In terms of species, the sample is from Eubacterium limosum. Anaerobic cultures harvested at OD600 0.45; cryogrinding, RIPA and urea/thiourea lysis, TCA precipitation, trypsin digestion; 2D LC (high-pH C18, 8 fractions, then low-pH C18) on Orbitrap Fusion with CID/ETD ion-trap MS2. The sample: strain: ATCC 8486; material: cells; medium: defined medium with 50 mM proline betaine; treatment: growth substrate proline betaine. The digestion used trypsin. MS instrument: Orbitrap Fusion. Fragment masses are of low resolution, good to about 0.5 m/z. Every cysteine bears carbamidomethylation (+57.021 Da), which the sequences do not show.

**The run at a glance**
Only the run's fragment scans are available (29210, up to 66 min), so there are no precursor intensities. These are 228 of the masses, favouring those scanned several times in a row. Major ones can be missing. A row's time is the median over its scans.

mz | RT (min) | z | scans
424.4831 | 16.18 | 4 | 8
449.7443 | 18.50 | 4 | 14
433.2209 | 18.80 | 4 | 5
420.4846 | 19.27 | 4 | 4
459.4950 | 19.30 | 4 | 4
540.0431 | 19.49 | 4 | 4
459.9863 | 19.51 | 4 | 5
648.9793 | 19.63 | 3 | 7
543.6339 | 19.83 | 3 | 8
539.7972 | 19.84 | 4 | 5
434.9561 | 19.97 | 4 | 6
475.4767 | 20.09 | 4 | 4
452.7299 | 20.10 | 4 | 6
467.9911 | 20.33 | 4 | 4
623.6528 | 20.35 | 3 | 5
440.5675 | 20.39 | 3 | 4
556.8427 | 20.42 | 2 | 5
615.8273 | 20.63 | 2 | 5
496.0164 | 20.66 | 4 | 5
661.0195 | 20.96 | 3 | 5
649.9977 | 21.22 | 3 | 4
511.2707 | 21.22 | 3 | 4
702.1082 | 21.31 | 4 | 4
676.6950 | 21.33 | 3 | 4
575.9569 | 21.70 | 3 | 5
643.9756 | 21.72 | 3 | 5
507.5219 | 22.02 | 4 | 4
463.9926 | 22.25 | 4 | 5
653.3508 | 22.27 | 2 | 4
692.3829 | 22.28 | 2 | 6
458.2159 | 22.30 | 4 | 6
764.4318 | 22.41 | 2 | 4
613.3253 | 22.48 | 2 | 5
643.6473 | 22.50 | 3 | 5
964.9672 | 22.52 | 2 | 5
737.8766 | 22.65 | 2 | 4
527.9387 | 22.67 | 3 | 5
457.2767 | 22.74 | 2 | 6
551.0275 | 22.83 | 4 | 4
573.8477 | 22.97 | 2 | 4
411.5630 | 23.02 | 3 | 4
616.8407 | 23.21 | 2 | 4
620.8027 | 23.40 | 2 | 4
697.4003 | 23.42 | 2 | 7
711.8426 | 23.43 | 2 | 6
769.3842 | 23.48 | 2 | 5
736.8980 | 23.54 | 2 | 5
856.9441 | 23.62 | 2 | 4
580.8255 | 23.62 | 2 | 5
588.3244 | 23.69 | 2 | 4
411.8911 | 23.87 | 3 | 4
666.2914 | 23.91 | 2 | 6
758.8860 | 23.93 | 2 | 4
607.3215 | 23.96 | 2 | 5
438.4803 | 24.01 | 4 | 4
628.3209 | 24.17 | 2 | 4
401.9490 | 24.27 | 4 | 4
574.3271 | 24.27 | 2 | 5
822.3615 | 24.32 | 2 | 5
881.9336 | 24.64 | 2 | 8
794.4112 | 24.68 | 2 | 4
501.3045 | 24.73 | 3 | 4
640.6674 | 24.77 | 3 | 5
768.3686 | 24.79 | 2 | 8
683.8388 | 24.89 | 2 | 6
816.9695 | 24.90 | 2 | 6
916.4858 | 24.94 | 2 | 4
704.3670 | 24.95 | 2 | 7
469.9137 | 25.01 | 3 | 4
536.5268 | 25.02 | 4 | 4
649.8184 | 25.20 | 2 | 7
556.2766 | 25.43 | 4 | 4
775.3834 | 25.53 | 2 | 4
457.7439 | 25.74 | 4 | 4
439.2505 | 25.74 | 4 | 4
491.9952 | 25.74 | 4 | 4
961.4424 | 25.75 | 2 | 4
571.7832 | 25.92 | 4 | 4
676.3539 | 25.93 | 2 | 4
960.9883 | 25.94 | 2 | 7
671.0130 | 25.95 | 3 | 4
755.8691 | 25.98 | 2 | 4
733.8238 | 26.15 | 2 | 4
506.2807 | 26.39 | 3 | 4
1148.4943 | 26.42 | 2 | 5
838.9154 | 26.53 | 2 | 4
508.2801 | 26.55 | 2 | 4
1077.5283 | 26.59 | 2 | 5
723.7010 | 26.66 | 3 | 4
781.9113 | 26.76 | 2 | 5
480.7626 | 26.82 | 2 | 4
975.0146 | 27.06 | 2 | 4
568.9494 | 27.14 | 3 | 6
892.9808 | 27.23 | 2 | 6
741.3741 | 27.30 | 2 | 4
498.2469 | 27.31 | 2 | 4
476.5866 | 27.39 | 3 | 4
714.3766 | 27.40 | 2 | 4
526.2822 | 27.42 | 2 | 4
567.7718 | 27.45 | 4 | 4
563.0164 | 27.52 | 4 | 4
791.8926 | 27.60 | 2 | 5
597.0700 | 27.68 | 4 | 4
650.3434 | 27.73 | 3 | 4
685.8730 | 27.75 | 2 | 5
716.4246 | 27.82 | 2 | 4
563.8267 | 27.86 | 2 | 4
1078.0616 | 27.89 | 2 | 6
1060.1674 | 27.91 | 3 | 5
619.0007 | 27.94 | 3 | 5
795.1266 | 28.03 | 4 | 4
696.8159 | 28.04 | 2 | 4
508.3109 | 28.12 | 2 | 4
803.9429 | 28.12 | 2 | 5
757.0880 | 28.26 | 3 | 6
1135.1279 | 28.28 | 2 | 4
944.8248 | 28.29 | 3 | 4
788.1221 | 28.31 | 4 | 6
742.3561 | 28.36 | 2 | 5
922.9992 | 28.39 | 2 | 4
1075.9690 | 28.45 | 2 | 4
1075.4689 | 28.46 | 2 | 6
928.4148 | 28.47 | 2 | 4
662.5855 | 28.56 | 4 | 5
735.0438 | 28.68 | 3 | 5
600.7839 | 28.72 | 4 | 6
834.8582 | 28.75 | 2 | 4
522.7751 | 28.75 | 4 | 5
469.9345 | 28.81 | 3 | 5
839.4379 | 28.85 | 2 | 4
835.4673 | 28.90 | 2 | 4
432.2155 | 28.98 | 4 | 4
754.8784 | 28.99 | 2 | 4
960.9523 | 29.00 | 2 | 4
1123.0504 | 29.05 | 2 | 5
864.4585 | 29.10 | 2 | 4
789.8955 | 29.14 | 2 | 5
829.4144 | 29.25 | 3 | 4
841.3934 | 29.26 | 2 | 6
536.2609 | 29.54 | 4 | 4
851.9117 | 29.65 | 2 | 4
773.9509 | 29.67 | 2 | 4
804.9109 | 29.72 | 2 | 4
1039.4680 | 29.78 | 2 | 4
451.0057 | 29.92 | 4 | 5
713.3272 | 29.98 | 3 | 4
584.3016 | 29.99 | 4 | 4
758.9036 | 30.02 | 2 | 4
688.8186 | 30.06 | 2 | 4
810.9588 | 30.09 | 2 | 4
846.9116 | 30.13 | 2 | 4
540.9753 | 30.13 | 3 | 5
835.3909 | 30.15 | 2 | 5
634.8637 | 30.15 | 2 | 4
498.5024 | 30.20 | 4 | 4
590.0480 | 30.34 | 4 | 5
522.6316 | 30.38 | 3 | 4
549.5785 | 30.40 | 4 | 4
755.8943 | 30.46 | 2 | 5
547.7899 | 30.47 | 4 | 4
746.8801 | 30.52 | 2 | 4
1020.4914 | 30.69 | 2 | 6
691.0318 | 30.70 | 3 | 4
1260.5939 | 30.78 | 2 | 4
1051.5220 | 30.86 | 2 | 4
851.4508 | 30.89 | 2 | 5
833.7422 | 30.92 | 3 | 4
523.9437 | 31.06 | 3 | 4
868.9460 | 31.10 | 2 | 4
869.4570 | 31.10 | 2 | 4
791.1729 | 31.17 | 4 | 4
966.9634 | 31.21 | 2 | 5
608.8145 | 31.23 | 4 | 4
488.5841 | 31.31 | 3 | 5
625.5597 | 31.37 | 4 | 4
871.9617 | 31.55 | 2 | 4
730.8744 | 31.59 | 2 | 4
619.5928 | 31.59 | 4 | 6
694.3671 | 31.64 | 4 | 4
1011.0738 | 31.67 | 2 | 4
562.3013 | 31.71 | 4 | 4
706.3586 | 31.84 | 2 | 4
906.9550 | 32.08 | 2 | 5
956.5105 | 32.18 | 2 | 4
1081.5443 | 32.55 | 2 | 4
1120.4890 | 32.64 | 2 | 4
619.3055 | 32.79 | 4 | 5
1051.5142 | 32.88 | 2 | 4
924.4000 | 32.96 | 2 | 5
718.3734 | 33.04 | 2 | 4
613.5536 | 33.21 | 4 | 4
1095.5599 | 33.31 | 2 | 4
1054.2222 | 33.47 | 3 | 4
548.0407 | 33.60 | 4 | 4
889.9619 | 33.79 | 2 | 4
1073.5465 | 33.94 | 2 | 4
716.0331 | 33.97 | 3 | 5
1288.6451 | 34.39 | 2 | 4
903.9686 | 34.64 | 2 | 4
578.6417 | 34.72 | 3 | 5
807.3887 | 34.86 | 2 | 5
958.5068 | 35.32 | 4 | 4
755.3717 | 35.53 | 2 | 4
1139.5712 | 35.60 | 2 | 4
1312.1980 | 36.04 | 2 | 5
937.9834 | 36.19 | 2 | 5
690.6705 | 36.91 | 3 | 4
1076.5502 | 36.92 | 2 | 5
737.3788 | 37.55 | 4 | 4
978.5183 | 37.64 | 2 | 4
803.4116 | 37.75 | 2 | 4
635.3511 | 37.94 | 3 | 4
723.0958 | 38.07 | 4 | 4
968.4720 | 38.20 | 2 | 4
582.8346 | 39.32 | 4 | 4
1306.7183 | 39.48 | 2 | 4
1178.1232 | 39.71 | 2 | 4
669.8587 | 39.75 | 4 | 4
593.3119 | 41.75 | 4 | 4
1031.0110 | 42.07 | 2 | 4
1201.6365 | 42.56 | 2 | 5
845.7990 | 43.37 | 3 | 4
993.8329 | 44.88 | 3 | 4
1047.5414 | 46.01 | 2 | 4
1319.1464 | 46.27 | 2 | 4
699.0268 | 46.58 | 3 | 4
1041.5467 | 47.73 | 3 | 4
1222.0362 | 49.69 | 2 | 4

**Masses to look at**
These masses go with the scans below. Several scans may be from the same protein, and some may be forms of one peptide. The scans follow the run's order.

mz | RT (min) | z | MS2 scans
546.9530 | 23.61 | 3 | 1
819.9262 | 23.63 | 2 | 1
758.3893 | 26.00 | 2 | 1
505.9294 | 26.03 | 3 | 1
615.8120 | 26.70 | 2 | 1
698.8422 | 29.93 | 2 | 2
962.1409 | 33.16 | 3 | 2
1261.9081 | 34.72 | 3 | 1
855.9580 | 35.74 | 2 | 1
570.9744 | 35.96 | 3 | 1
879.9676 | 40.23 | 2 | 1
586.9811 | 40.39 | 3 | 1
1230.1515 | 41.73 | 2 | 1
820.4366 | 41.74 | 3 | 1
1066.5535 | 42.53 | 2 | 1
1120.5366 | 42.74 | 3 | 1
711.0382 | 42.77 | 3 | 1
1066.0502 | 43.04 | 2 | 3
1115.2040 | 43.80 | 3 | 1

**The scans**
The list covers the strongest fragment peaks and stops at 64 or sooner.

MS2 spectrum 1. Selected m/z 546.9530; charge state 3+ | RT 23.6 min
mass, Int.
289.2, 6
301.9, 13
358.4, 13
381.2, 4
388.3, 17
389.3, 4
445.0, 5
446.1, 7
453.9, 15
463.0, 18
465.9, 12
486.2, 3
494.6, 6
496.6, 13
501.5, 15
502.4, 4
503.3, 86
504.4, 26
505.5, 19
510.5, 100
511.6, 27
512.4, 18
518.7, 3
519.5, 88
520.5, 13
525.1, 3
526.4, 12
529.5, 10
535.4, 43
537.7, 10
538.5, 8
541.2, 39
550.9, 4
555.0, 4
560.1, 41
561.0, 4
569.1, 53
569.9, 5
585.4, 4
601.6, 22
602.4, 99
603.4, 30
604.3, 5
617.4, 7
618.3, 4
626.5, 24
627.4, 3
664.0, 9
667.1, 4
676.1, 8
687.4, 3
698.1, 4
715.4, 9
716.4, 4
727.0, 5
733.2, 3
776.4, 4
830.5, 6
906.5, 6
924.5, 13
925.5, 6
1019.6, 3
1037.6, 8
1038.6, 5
Annotated peaks: 289.2 = y2, 388.3 = y3, 503.3 = y4, 602.4 = y5, 301.9 = y5^2, 715.4 = y6, 358.4 = y6^2, 924.5 = b9, 463.0 = b9^2, 1037.6 = b10, 519.5 = b10^2, 569.1 = b11^2, 626.5 = b12^2, 676.1 = b13^2, 733.2 = b14^2, 585.4 = y5-NH3, 906.5 = b9-H2O, 453.9 = b9-H2O^2, 1019.6 = b10-H2O, 510.5 = b10-H2O^2, 560.1 = b11-H2O^2, 541.2 = prec-H2O^3, 389.3 = y3 M+1, 504.4 = y4 M+1, 603.4 = y5 M+1, 716.4 = y6 M+1, 925.5 = b9 M+1, 1038.6 = b10 M+1
Likeliest peptide: LLHESADGTLVDVNR (99%)
Protein: Aspartyl/glutamyl-tRNA(Asn/Gln) amidotransferase subunit B (gatB, A0AAC9QV56)

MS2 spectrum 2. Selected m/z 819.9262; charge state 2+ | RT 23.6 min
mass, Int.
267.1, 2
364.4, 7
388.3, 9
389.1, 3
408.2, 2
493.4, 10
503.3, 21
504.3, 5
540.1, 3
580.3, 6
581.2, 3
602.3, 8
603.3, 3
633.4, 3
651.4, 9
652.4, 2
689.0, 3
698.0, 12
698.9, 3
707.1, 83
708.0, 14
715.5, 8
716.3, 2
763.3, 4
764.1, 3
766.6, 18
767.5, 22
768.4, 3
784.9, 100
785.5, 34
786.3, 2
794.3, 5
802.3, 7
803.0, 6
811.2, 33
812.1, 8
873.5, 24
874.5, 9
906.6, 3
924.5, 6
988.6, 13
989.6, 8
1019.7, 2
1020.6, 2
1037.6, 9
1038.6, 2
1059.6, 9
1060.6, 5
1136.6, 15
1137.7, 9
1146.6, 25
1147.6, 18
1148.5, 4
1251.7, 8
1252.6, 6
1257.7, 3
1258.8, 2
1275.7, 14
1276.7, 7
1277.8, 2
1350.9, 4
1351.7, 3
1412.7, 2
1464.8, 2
The same neutral mass as scan 1, in a different charge state and at about the same time. The peaks in common include scan 1's b9, b10, y3, y4, y5 and y6.
Annotated peaks: 388.3 = y3, 503.3 = y4, 602.3 = y5, 715.5 = y6, 873.5 = y8, 988.6 = y9, 1059.6 = y10, 1146.6 = y11, 1275.7 = y12, 1412.7 = y13, 707.1 = y13^2, 364.4 = b3, 493.4 = b4, 580.3 = b5, 651.4 = b6, 766.6 = b7, 924.5 = b9, 1037.6 = b10, 1136.6 = b11, 1251.7 = b12, 1350.9 = b13, 1464.8 = b14, 1257.7 = y12-H2O, 698.0 = y13-H2O^2, 633.4 = b6-H2O, 906.6 = b9-H2O, 1019.7 = b10-H2O, 811.2 = prec-H2O^2, 389.1 = y3 M+1, 504.3 = y4 M+1, 581.2 = b5 M+1, 603.3 = y5 M+1, 652.4 = b6 M+1, 716.3 = y6 M+1, 874.5 = y8 M+1, 989.6 = y9 M+1, 1038.6 = b10 M+1, 1060.6 = y10 M+1, 1137.7 = b11 M+1, 1147.6 = y11 M+1, 1252.6 = b12 M+1, 1258.8 = y12-H2O M+1, 1276.7 = y12 M+1, 1351.7 = b13 M+1
Likeliest peptide: LLHESADGTLVDVNR (99%)
Protein: Aspartyl/glutamyl-tRNA(Asn/Gln) amidotransferase subunit B (gatB, A0AAC9QV56)

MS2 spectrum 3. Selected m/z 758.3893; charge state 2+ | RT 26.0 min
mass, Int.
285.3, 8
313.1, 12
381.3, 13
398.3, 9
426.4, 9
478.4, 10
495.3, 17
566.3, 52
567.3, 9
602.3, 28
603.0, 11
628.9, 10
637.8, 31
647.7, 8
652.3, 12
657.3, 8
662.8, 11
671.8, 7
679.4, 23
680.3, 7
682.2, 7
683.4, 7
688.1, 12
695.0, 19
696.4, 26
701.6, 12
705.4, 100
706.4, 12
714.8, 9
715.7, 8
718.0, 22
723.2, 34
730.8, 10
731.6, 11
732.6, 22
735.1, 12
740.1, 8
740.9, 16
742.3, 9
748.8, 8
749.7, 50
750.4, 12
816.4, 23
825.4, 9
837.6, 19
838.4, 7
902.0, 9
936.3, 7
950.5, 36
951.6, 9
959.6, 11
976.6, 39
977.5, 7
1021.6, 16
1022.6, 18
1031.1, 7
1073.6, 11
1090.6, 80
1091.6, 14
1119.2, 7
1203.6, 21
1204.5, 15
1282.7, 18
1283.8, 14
Annotated peaks: 381.3 = y3, 495.3 = y4, 566.3 = y5, 679.4 = y6, 816.4 = y7, 976.6 = y8, 1090.6 = y9, 1203.6 = y10, 602.3 = y10^2, 637.8 = y11^2, 723.2 = y13^2, 313.1 = b4, 426.4 = b5, 837.6 = b8, 950.5 = b9, 1021.6 = b10, 1282.7 = b12, 682.2 = b7-H2O, 683.4 = b7-NH3, 285.3 = a4, 398.3 = a5, 749.7 = prec-H2O^2, 567.3 = y5 M+1, 680.3 = y6 M+1, 838.4 = b8 M+1, 951.6 = b9 M+1, 977.5 = y8 M+1, 1091.6 = y9 M+1, 1204.5 = y10 M+1, 1283.8 = b12 M+1
Likeliest peptide: AGLALNCHIANFSK (99%)
Protein: Aspartyl/glutamyl-tRNA(Asn/Gln) amidotransferase subunit B (gatB, A0AAC9QV56)

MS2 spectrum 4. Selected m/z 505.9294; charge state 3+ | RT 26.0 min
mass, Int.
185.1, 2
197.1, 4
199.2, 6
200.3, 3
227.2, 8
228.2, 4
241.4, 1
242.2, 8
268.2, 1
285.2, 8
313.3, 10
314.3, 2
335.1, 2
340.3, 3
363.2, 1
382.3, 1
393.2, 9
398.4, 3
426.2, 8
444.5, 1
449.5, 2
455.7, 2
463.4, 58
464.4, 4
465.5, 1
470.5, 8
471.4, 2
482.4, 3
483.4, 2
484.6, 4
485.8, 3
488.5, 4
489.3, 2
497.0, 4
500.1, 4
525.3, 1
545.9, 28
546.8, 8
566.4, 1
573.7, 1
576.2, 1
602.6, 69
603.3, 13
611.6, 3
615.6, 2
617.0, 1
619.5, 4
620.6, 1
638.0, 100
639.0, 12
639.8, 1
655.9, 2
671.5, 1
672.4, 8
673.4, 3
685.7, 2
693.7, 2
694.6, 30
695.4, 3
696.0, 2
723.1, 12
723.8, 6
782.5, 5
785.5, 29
The same neutral mass as scan 3, at another charge and at about the same time. The peaks in common include that scan's b4, b5, y10^2, y11^2 and y13^2.
Annotated peaks: 340.3 = y6^2, 545.9 = y9^2, 602.6 = y10^2, 638.0 = y11^2, 694.6 = y12^2, 463.4 = y12^3, 723.1 = y13^2, 242.2 = b3, 313.3 = b4, 426.2 = b5, 500.1 = prec-H2O^3
Likeliest peptide: AGLALNCHIANFSK (99%)
Protein: Aspartyl/glutamyl-tRNA(Asn/Gln) amidotransferase subunit B (gatB, A0AAC9QV56)

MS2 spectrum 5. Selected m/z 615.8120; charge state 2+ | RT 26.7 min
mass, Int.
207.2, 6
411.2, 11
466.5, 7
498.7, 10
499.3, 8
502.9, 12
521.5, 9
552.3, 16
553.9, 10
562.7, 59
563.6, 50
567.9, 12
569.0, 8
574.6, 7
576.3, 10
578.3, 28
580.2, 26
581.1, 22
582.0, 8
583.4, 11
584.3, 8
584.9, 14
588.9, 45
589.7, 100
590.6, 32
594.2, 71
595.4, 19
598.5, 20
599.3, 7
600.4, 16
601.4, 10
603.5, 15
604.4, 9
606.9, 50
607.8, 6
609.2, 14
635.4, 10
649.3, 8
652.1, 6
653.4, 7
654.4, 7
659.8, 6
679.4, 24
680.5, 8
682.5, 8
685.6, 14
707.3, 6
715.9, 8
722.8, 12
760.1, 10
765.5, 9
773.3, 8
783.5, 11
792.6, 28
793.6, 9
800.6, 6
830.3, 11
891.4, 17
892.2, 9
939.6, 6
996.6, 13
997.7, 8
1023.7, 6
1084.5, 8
Annotated peaks: 578.3 = y5, 679.4 = y6, 792.6 = y7, 939.6 = y8, 996.6 = y9, 552.3 = b5, 653.4 = b6, 1084.5 = b10, 635.4 = b6-H2O, 207.2 = a2, 411.2 = a4, 682.5 = a7, 606.9 = prec-H2O^2, 680.5 = y6 M+1, 793.6 = y7 M+1, 997.7 = y9 M+1
Likeliest peptide: AYGFLTGQVM(+15.99)K (99%)
Protein: Aspartyl/glutamyl-tRNA(Asn/Gln) amidotransferase subunit B (gatB, A0AAC9QV56)

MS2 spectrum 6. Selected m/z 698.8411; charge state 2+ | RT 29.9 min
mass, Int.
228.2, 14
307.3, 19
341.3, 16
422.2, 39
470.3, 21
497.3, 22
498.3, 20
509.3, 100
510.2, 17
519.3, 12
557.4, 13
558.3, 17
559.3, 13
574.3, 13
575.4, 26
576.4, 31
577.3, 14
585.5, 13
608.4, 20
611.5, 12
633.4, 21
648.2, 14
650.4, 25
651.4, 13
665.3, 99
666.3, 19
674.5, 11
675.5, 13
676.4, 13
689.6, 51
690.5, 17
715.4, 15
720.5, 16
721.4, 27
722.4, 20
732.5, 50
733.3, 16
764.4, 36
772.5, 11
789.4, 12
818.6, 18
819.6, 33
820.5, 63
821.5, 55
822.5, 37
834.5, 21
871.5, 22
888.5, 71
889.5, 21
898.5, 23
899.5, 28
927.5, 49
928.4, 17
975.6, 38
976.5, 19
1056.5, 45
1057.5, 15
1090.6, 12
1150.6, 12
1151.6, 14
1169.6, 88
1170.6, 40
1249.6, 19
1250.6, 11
Annotated peaks: 307.3 = y2, 422.2 = y3, 509.3 = y4, 608.4 = y5, 665.3 = y6, 764.4 = y7, 927.5 = y8, 1056.5 = y9, 1169.6 = y10, 585.5 = y10^2, 228.2 = b2, 341.3 = b3, 470.3 = b4, 633.4 = b5, 732.5 = b6, 789.4 = b7, 888.5 = b8, 975.6 = b9, 1090.6 = b10, 1151.6 = y10-H2O, 715.4 = b6-NH3, 772.5 = b7-NH3, 871.5 = b8-NH3, 689.6 = prec-H2O^2, 510.2 = y4 M+1, 666.3 = y6 M+1, 733.3 = b6 M+1, 889.5 = b8 M+1, 928.4 = y8 M+1, 976.5 = b9 M+1, 1057.5 = y9 M+1, 1170.6 = y10 M+1
Likeliest peptide: NILEYVGVSDCK (99%)
Protein: Aspartyl/glutamyl-tRNA(Asn/Gln) amidotransferase subunit B (gatB, A0AAC9QV56)

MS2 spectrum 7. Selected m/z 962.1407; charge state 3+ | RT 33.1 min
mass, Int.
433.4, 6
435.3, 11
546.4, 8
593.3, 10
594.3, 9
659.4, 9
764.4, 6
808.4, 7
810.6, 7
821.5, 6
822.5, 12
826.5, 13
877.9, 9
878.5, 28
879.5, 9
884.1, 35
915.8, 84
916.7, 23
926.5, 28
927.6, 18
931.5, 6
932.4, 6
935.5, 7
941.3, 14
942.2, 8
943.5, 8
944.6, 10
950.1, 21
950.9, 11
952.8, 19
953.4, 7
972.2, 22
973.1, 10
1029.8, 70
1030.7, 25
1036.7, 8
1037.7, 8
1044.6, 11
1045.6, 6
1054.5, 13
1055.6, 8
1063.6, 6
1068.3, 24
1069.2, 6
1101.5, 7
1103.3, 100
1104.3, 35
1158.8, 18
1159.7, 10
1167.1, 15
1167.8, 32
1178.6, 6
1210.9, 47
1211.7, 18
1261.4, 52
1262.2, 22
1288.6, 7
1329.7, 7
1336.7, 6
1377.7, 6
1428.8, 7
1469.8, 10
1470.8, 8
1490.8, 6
Annotated peaks: 931.5 = y8, 810.6 = y15^2, 915.8 = y17^2, 972.2 = y18^2, 1029.8 = y19^2, 1103.3 = y20^2, 1167.1 = y21^2, 1210.9 = y22^2, 1261.4 = y23^2, 884.1 = y24^3, 826.5 = b7, 941.3 = b8, 1054.5 = b9, 808.4 = b7-H2O, 942.2 = b8 M+1, 1055.6 = b9 M+1
Likeliest peptide: AYQTSQFDLPICTGGVVDIEVEGEKK picked at isotope +1 (90%)
Protein: Aspartyl/glutamyl-tRNA(Asn/Gln) amidotransferase subunit B (gatB, A0AAC9QV56)

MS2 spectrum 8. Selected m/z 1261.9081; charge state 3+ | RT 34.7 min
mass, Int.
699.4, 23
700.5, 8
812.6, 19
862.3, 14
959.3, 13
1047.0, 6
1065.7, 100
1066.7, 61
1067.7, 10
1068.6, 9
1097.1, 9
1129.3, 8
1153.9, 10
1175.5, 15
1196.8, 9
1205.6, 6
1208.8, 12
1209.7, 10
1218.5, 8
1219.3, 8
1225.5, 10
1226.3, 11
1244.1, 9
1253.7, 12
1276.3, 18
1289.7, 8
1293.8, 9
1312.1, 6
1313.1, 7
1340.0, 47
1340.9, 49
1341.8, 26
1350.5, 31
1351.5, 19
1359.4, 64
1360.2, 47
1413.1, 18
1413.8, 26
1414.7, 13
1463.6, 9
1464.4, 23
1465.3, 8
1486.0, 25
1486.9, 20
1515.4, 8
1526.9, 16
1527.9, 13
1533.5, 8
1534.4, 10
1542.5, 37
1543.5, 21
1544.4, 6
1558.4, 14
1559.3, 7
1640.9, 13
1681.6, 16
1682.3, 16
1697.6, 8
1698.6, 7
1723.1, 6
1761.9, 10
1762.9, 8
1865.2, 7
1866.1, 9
Annotated peaks: 699.4 = y6, 812.6 = y7, 1065.7 = y10, 1196.8 = y11, 1253.7 = y12, 1526.9 = y14, 1723.1 = y16, 862.3 = y16^2, 1153.9 = y21^2, 1276.3 = y23^2, 1312.1 = y24^2, 1340.0 = y25^2, 1413.8 = y26^2, 1464.4 = y27^2, 1558.4 = y29^2, 1761.9 = y32^2, 1129.3 = b20^2, 1359.4 = b24^2, 1486.0 = b27^2, 1542.5 = b28^2, 1640.9 = b30^2, 1697.6 = b31^2, 1350.5 = b24-H2O^2, 700.5 = y6 M+1, 1066.7 = y10 M+1, 1527.9 = y14 M+1
Likeliest peptide: IFCSCSTTFGADEN(+0.98)THACPVCLGMPGVLPVLNEK picked at isotope +1 (90%)
Protein: Aspartyl/glutamyl-tRNA(Asn/Gln) amidotransferase subunit B (gatB, A0AAC9QV56)

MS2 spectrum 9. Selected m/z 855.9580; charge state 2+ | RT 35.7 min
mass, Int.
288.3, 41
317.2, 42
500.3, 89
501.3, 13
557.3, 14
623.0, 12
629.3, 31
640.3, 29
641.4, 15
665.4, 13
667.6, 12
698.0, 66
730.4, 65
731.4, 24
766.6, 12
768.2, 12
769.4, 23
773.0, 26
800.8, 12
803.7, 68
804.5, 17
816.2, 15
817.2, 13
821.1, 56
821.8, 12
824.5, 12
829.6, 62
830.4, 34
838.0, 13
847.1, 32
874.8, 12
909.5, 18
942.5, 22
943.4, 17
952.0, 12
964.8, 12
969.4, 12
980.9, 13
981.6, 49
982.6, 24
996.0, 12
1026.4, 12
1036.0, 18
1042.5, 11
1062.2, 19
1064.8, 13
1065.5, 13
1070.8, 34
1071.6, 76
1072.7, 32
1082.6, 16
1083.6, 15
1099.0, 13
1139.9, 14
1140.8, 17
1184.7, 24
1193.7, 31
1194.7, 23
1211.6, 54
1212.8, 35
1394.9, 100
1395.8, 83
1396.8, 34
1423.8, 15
Annotated peaks: 288.3 = y2, 500.3 = y4, 629.3 = y5, 730.4 = y6, 829.6 = y7, 942.5 = y8, 1071.6 = y9, 1184.7 = y10, 1394.9 = y12, 698.0 = y12^2, 317.2 = b3, 640.3 = b6, 769.4 = b7, 981.6 = b9, 1082.6 = b10, 1211.6 = b11, 1423.8 = b13, 1193.7 = b11-H2O, 847.1 = prec-H2O^2, 501.3 = y4 M+1, 641.4 = b6 M+1, 731.4 = y6 M+1, 943.4 = y8 M+1, 982.6 = b9 M+1, 1072.7 = y9 M+1, 1194.7 = b11-H2O M+1, 1212.8 = b11 M+1, 1395.8 = y12 M+1
Likeliest peptide: CGVPLIEIVTEPDIR (99%)
Protein: Aspartyl/glutamyl-tRNA(Asn/Gln) amidotransferase subunit B (gatB, A0AAC9QV56)

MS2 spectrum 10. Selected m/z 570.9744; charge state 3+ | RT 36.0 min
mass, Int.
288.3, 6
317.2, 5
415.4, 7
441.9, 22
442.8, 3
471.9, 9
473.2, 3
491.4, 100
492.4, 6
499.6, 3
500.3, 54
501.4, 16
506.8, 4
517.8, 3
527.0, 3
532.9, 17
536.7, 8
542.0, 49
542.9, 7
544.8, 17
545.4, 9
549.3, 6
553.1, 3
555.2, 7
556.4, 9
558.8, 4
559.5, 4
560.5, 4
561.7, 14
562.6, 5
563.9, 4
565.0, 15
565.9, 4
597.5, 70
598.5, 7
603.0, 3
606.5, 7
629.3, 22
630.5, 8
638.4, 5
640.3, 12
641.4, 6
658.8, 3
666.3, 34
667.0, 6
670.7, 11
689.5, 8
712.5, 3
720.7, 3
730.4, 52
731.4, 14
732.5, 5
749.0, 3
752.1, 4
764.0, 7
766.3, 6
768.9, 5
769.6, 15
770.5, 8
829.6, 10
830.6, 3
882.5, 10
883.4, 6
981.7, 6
The same neutral mass as scan 9, at another charge and at about the same time. The peaks in common include that scan's b3, b6, b9, y2, y4, y5, y6 and y7.
Annotated peaks: 288.3 = y2, 500.3 = y4, 629.3 = y5, 730.4 = y6, 829.6 = y7, 415.4 = y7^2, 471.9 = y8^2, 536.7 = y9^2, 317.2 = b3, 640.3 = b6, 882.5 = b8, 441.9 = b8^2, 981.7 = b9, 491.4 = b9^2, 542.0 = b10^2, 532.9 = b10-H2O^2, 597.5 = b11-H2O^2, 565.0 = prec-H2O^3, 501.4 = y4 M+1, 630.5 = y5 M+1, 641.4 = b6 M+1, 731.4 = y6 M+1, 830.6 = y7 M+1, 883.4 = b8 M+1
Likeliest peptide: CGVPLIEIVTEPDIR (99%)
Protein: Aspartyl/glutamyl-tRNA(Asn/Gln) amidotransferase subunit B (gatB, A0AAC9QV56)

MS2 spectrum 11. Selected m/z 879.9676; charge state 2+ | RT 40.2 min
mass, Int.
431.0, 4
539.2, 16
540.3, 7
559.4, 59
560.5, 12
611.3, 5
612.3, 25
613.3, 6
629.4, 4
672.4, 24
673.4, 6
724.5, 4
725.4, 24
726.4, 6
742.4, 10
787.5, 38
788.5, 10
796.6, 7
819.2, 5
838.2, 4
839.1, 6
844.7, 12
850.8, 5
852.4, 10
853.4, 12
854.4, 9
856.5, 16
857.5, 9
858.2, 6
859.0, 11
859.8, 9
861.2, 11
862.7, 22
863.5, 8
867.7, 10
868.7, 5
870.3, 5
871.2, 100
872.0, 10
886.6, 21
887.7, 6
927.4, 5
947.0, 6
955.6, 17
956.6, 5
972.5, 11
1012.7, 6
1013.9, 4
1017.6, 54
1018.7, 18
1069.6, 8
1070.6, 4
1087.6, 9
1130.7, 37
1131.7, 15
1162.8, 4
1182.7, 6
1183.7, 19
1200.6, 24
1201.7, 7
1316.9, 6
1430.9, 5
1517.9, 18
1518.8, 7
Annotated peaks: 559.4 = y5, 672.4 = y6, 787.5 = y7, 886.6 = y8, 1017.6 = y9, 1130.7 = y10, 1316.9 = y11, 1430.9 = y12, 1517.9 = y13, 629.4 = b5, 742.4 = b6, 972.5 = b8, 1087.6 = b9, 1200.6 = b10, 611.3 = b5-H2O, 612.3 = b5-NH3, 724.5 = b6-H2O, 725.4 = b6-NH3, 856.5 = b7-NH3, 955.6 = b8-NH3, 1069.6 = b9-H2O, 1182.7 = b10-H2O, 1183.7 = b10-NH3, 871.2 = prec-H2O^2, 560.5 = y5 M+1, 613.3 = b5-NH3 M+1, 673.4 = y6 M+1, 726.4 = b6-NH3 M+1, 788.5 = y7 M+1, 857.5 = b7-NH3 M+1, 887.7 = y8 M+1, 956.6 = b8-NH3 M+1, 1018.7 = y9 M+1, 1131.7 = y10 M+1, 1201.7 = b10 M+1, 1518.8 = y13 M+1
Likeliest peptide: QISNWLMVDIPAMLK (99%)
Protein: Aspartyl/glutamyl-tRNA(Asn/Gln) amidotransferase subunit B (gatB, A0AAC9QV56)

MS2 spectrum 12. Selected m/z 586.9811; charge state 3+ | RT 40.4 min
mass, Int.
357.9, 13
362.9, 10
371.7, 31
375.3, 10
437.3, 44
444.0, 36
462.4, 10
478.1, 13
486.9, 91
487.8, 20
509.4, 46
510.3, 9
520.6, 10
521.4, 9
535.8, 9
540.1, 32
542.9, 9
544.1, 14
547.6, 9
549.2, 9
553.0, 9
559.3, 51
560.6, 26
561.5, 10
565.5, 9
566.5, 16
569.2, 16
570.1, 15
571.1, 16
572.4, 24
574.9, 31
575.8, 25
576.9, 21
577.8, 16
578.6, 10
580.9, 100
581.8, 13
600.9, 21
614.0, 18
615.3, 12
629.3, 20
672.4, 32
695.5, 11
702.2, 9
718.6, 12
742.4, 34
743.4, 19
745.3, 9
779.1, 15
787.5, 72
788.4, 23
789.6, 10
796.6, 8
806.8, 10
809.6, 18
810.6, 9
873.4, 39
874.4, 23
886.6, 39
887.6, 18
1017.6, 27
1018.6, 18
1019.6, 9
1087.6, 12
Same neutral mass as scan 11, at another charge and at about the same time. The peaks in common include scan 11's b5, b6, b9, y5, y6, y7, y8 and y9.
Annotated peaks: 462.4 = y4, 559.3 = y5, 672.4 = y6, 787.5 = y7, 886.6 = y8, 444.0 = y8^2, 1017.6 = y9, 509.4 = y9^2, 629.3 = b5, 742.4 = b6, 873.4 = b7, 437.3 = b7^2, 486.9 = b8^2, 1087.6 = b9, 600.9 = b10^2, 743.4 = b6 M+1, 788.4 = y7 M+1, 874.4 = b7 M+1, 887.6 = y8 M+1, 1018.6 = y9 M+1
Likeliest peptide: QISNWLMVDIPAMLK (99%)
Protein: Aspartyl/glutamyl-tRNA(Asn/Gln) amidotransferase subunit B (gatB, A0AAC9QV56)

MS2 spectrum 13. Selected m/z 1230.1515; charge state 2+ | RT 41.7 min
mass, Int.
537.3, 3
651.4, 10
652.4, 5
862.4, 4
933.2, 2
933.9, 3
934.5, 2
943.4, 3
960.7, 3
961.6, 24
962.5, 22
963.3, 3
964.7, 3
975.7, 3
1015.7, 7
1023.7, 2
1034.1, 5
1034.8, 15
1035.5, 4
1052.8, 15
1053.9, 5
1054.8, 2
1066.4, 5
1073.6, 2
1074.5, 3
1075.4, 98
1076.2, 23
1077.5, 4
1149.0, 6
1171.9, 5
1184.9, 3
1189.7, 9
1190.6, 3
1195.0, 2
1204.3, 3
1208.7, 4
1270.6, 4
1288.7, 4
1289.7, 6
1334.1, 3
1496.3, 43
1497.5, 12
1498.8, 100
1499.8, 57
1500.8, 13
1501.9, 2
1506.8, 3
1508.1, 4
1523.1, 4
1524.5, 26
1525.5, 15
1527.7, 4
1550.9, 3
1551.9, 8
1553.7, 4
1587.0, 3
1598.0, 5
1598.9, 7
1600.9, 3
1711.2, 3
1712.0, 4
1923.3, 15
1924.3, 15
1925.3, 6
Annotated peaks: 975.7 = y8, 1189.7 = y10, 1288.7 = y11, 1498.8 = y13, 1598.0 = y14, 1711.2 = y15, 1923.3 = y17, 1075.4 = y19^2, 537.3 = b4, 862.4 = b7, 961.6 = b8, 943.4 = b8-H2O, 1190.6 = y10 M+1, 1499.8 = y13 M+1, 1924.3 = y17 M+1
Likeliest peptide: YFPEPDLVPIVITDETIEQIK (99%)
Protein: Aspartyl/glutamyl-tRNA(Asn/Gln) amidotransferase subunit B (gatB, A0AAC9QV56)

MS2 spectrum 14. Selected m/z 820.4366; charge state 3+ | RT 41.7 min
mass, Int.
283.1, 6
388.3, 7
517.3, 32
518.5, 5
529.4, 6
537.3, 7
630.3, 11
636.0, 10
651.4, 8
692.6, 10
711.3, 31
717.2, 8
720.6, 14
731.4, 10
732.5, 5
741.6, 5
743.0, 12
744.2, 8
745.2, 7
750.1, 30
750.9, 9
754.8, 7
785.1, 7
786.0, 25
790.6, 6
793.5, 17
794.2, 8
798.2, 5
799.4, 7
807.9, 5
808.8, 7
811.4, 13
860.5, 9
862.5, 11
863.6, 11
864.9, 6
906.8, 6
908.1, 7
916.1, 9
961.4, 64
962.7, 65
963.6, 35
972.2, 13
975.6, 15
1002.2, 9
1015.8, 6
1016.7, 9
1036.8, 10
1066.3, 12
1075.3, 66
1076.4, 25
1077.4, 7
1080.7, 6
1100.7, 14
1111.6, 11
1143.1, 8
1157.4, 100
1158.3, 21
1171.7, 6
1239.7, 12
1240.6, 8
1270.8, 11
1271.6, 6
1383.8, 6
Same neutral mass as scan 13, at another charge and at about the same time. The peaks in common include that scan's b4, b7, b8, y8 and y19^2.
Annotated peaks: 388.3 = y3, 517.3 = y4, 630.3 = y5, 731.4 = y6, 860.5 = y7, 975.6 = y8, 750.1 = y13^2, 799.4 = y14^2, 1075.3 = y19^2, 537.3 = b4, 862.5 = b7, 961.4 = b8, 1171.7 = b10, 1270.8 = b11, 1383.8 = b12, 743.0 = b13^2, 864.9 = b15^2, 972.2 = b17^2, 1036.8 = b18^2, 1100.7 = b19^2, 1157.4 = b20^2, 790.6 = y14-H2O^2, 1066.3 = y19-H2O^2, 283.1 = a2, 636.0 = b11^2 or y11-H2O^2, 692.6 = b12^2 or y12-H2O^2, 518.5 = y4 M+1, 732.5 = y6 M+1, 1271.6 = b11 M+1
Likeliest peptide: YFPEPDLVPIVITDETIEQIK (99%)
Protein: Aspartyl/glutamyl-tRNA(Asn/Gln) amidotransferase subunit B (gatB, A0AAC9QV56)

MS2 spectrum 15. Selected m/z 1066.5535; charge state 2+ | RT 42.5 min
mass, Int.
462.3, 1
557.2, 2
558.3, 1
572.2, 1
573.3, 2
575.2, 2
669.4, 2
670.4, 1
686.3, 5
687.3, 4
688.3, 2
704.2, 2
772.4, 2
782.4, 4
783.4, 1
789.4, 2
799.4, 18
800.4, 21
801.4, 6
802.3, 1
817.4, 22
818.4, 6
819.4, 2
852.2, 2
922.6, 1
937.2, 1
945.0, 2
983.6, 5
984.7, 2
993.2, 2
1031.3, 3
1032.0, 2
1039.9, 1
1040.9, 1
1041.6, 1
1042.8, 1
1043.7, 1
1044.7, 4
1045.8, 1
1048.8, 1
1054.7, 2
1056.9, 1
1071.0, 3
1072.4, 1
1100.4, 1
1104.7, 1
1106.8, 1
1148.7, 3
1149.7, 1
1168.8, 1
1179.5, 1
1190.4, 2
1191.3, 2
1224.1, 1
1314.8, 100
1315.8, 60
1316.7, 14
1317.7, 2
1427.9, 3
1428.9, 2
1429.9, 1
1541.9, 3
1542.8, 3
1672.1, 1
Annotated peaks: 983.6 = y9, 1314.8 = y12, 1427.9 = y13, 704.2 = b6, 817.4 = b7, 1148.7 = b10, 669.4 = y6-NH3, 799.4 = b7-H2O, 800.4 = b7-NH3, 789.4 = a7, 670.4 = y6-NH3 M+1, 801.4 = b7-NH3 M+1, 818.4 = b7 M+1, 984.7 = y9 M+1, 1149.7 = b10 M+1, 1315.8 = y12 M+1, 1428.9 = y13 M+1
Likeliest peptide: ELSMENIPFSPAELAELLK picked at isotope +1 (98%)
Protein: Aspartyl/glutamyl-tRNA(Asn/Gln) amidotransferase subunit B (gatB, A0AAC9QV56)

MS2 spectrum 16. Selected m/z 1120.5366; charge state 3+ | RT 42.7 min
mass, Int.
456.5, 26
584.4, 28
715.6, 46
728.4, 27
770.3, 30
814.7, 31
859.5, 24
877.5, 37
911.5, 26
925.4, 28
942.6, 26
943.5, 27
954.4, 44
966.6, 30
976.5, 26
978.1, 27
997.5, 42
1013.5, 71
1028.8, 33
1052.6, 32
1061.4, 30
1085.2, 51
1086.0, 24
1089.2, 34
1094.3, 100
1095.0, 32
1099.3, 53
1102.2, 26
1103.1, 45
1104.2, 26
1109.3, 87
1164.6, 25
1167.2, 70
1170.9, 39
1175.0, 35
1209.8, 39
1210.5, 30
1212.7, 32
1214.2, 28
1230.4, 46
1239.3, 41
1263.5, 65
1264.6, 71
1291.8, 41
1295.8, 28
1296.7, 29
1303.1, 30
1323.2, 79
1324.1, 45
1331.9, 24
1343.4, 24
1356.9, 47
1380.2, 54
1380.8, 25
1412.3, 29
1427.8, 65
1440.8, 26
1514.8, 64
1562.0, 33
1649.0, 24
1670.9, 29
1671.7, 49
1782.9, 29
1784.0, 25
Annotated peaks: 715.6 = y6, 814.7 = y7, 942.6 = y8, 1013.5 = y9, 1296.7 = y12, 1103.1 = y20^2, 1167.2 = y21^2, 1295.8 = y23^2, 770.3 = b7, 911.5 = b16^2, 1061.4 = b19^2, 1209.8 = b22^2, 1323.2 = b24^2, 584.4 = y5-H2O, 925.4 = y8-NH3, 1264.6 = b23-H2O^2
Likeliest peptide: AIVEENNWAQM(+15.99)SDTSELEGIIAQVIEDNPK (90%)
Protein: Aspartyl/glutamyl-tRNA(Asn/Gln) amidotransferase subunit B (gatB, A0AAC9QV56)

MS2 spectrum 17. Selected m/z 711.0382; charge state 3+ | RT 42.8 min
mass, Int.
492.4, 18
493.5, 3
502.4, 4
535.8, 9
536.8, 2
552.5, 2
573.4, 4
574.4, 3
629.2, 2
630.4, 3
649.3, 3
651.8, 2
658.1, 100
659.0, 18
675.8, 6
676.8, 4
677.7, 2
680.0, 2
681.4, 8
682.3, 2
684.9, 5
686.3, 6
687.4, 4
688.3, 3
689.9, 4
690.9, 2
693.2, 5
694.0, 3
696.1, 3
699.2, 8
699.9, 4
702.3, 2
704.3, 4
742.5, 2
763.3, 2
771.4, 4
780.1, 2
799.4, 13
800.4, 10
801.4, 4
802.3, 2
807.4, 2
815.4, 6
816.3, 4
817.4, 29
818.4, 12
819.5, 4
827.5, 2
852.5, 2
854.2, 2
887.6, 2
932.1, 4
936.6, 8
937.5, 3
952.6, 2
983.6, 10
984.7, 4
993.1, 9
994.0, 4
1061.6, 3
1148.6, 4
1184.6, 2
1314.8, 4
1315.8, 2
Annotated peaks: 502.4 = y4, 573.4 = y5, 983.6 = y9, 492.4 = y9^2, 535.8 = y10^2, 1314.8 = y12, 658.1 = y12^2, 704.3 = b6, 817.4 = b7, 1061.6 = b9, 1148.6 = b10, 993.1 = b18^2, 799.4 = b7-H2O, 818.4 = b7 M+1, 984.7 = y9 M+1, 1315.8 = y12 M+1
Likeliest peptide: ELSMENIPFSPAELAELLK (99%)
Protein: Aspartyl/glutamyl-tRNA(Asn/Gln) amidotransferase subunit B (gatB, A0AAC9QV56)

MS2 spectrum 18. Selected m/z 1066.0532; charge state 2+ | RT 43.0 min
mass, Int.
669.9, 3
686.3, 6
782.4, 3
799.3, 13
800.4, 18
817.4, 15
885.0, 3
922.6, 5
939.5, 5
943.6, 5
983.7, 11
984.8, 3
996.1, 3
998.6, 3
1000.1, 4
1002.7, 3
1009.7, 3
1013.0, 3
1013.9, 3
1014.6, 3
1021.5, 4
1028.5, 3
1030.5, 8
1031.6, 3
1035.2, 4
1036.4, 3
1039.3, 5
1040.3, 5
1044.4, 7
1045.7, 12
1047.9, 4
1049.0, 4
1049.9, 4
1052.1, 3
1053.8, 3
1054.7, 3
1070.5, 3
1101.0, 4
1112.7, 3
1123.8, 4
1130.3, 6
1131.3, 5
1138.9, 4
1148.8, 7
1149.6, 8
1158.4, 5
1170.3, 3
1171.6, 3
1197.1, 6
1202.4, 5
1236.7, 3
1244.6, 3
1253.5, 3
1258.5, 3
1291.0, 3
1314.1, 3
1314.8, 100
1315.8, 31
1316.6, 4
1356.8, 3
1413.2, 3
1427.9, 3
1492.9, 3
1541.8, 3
The same neutral mass as scan 17, in a different charge state and at about the same time. The peaks in common include scan 17's b7, y9 and y12.
Annotated peaks: 983.7 = y9, 1314.8 = y12, 1427.9 = y13, 817.4 = b7, 799.3 = b7-H2O, 800.4 = b7-NH3, 984.8 = y9 M+1, 1315.8 = y12 M+1
Likeliest peptide: ELSMENIPFSPAELAELLK (90%)
Protein: Aspartyl/glutamyl-tRNA(Asn/Gln) amidotransferase subunit B (gatB, A0AAC9QV56)

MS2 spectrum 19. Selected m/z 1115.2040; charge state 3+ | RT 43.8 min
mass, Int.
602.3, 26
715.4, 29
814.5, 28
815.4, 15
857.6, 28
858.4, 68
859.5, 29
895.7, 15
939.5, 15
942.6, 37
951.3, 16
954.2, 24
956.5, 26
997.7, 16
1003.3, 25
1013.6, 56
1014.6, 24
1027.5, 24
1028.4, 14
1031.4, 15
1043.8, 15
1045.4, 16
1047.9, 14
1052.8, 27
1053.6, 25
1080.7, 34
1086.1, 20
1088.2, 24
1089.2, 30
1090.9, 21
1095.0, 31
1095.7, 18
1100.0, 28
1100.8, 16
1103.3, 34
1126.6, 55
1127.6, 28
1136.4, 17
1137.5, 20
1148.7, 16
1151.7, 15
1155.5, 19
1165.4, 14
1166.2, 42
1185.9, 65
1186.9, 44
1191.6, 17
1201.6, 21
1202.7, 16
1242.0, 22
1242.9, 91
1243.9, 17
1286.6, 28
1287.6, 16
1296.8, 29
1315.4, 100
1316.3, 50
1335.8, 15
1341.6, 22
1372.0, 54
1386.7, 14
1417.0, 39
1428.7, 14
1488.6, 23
Compared with scan 16, the neutral mass is about 16.00 Da lighter. Recurring here: that scan's y6, y7, y8, y9 and y12. Shifted by that mass, divided by the ion's charge: that scan's b22^2 to 1201.6, b24^2 to 1315.4, y20^2 to 1095.0.
Annotated peaks: 602.3 = y5, 715.4 = y6, 814.5 = y7, 942.6 = y8, 1013.6 = y9, 1126.6 = y10, 1296.8 = y12, 1095.0 = y20^2, 956.5 = b8, 1027.5 = b9, 1155.5 = b10, 1286.6 = b11, 1166.2 = b21^2, 1201.6 = b22^2, 1315.4 = b24^2, 1372.0 = b25^2, 939.5 = b8-NH3, 815.4 = y7 M+1, 1014.6 = y9 M+1, 1028.4 = b9 M+1
Likeliest peptide: AIVEENNWAQMSDTSELEGIIAQVIEDNPK (90%)
Protein: Aspartyl/glutamyl-tRNA(Asn/Gln) amidotransferase subunit B (gatB, A0AAC9QV56)

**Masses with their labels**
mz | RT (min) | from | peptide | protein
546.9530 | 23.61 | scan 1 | LLHESADGTLVDVNR | gatB
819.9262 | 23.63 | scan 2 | LLHESADGTLVDVNR | gatB
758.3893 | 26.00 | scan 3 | AGLALNCHIANFSK | gatB
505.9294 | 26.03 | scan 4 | AGLALNCHIANFSK | gatB
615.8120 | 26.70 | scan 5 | AYGFLTGQVM(+15.99)K | gatB
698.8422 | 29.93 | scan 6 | NILEYVGVSDCK | gatB
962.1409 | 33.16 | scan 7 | AYQTSQFDLPICTGGVVDIEVEGEKK picked at isotope +1 | gatB
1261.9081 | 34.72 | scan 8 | IFCSCSTTFGADEN(+0.98)THACPVCLGMPGVLPVLNEK picked at isotope +1 | gatB
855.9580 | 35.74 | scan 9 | CGVPLIEIVTEPDIR | gatB
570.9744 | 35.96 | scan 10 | CGVPLIEIVTEPDIR | gatB
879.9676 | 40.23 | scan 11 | QISNWLMVDIPAMLK | gatB
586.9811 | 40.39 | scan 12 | QISNWLMVDIPAMLK | gatB
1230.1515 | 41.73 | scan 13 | YFPEPDLVPIVITDETIEQIK | gatB
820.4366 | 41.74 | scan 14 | YFPEPDLVPIVITDETIEQIK | gatB
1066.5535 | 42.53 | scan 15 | ELSMENIPFSPAELAELLK picked at isotope +1 | gatB
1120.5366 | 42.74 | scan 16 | AIVEENNWAQM(+15.99)SDTSELEGIIAQVIEDNPK | gatB
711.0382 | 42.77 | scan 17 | ELSMENIPFSPAELAELLK | gatB
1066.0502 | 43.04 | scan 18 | ELSMENIPFSPAELAELLK | gatB
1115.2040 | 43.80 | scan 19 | AIVEENNWAQMSDTSELEGIIAQVIEDNPK | gatB

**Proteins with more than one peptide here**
- Scans 1, 2, 3, 4, 5, 6, 7, 8, 9, 10, 11, 12, 13, 14, 15, 16, 17, 18 and 19: 11 peptides of Aspartyl/glutamyl-tRNA(Asn/Gln) amidotransferase subunit B (gatB, A0AAC9QV56). These scans cover residues 21-54, 62-75, 89-114, 130-159, 173-184, 270-290, 340-354, 357-375, 403-432 and 444-454 of its 479 residues.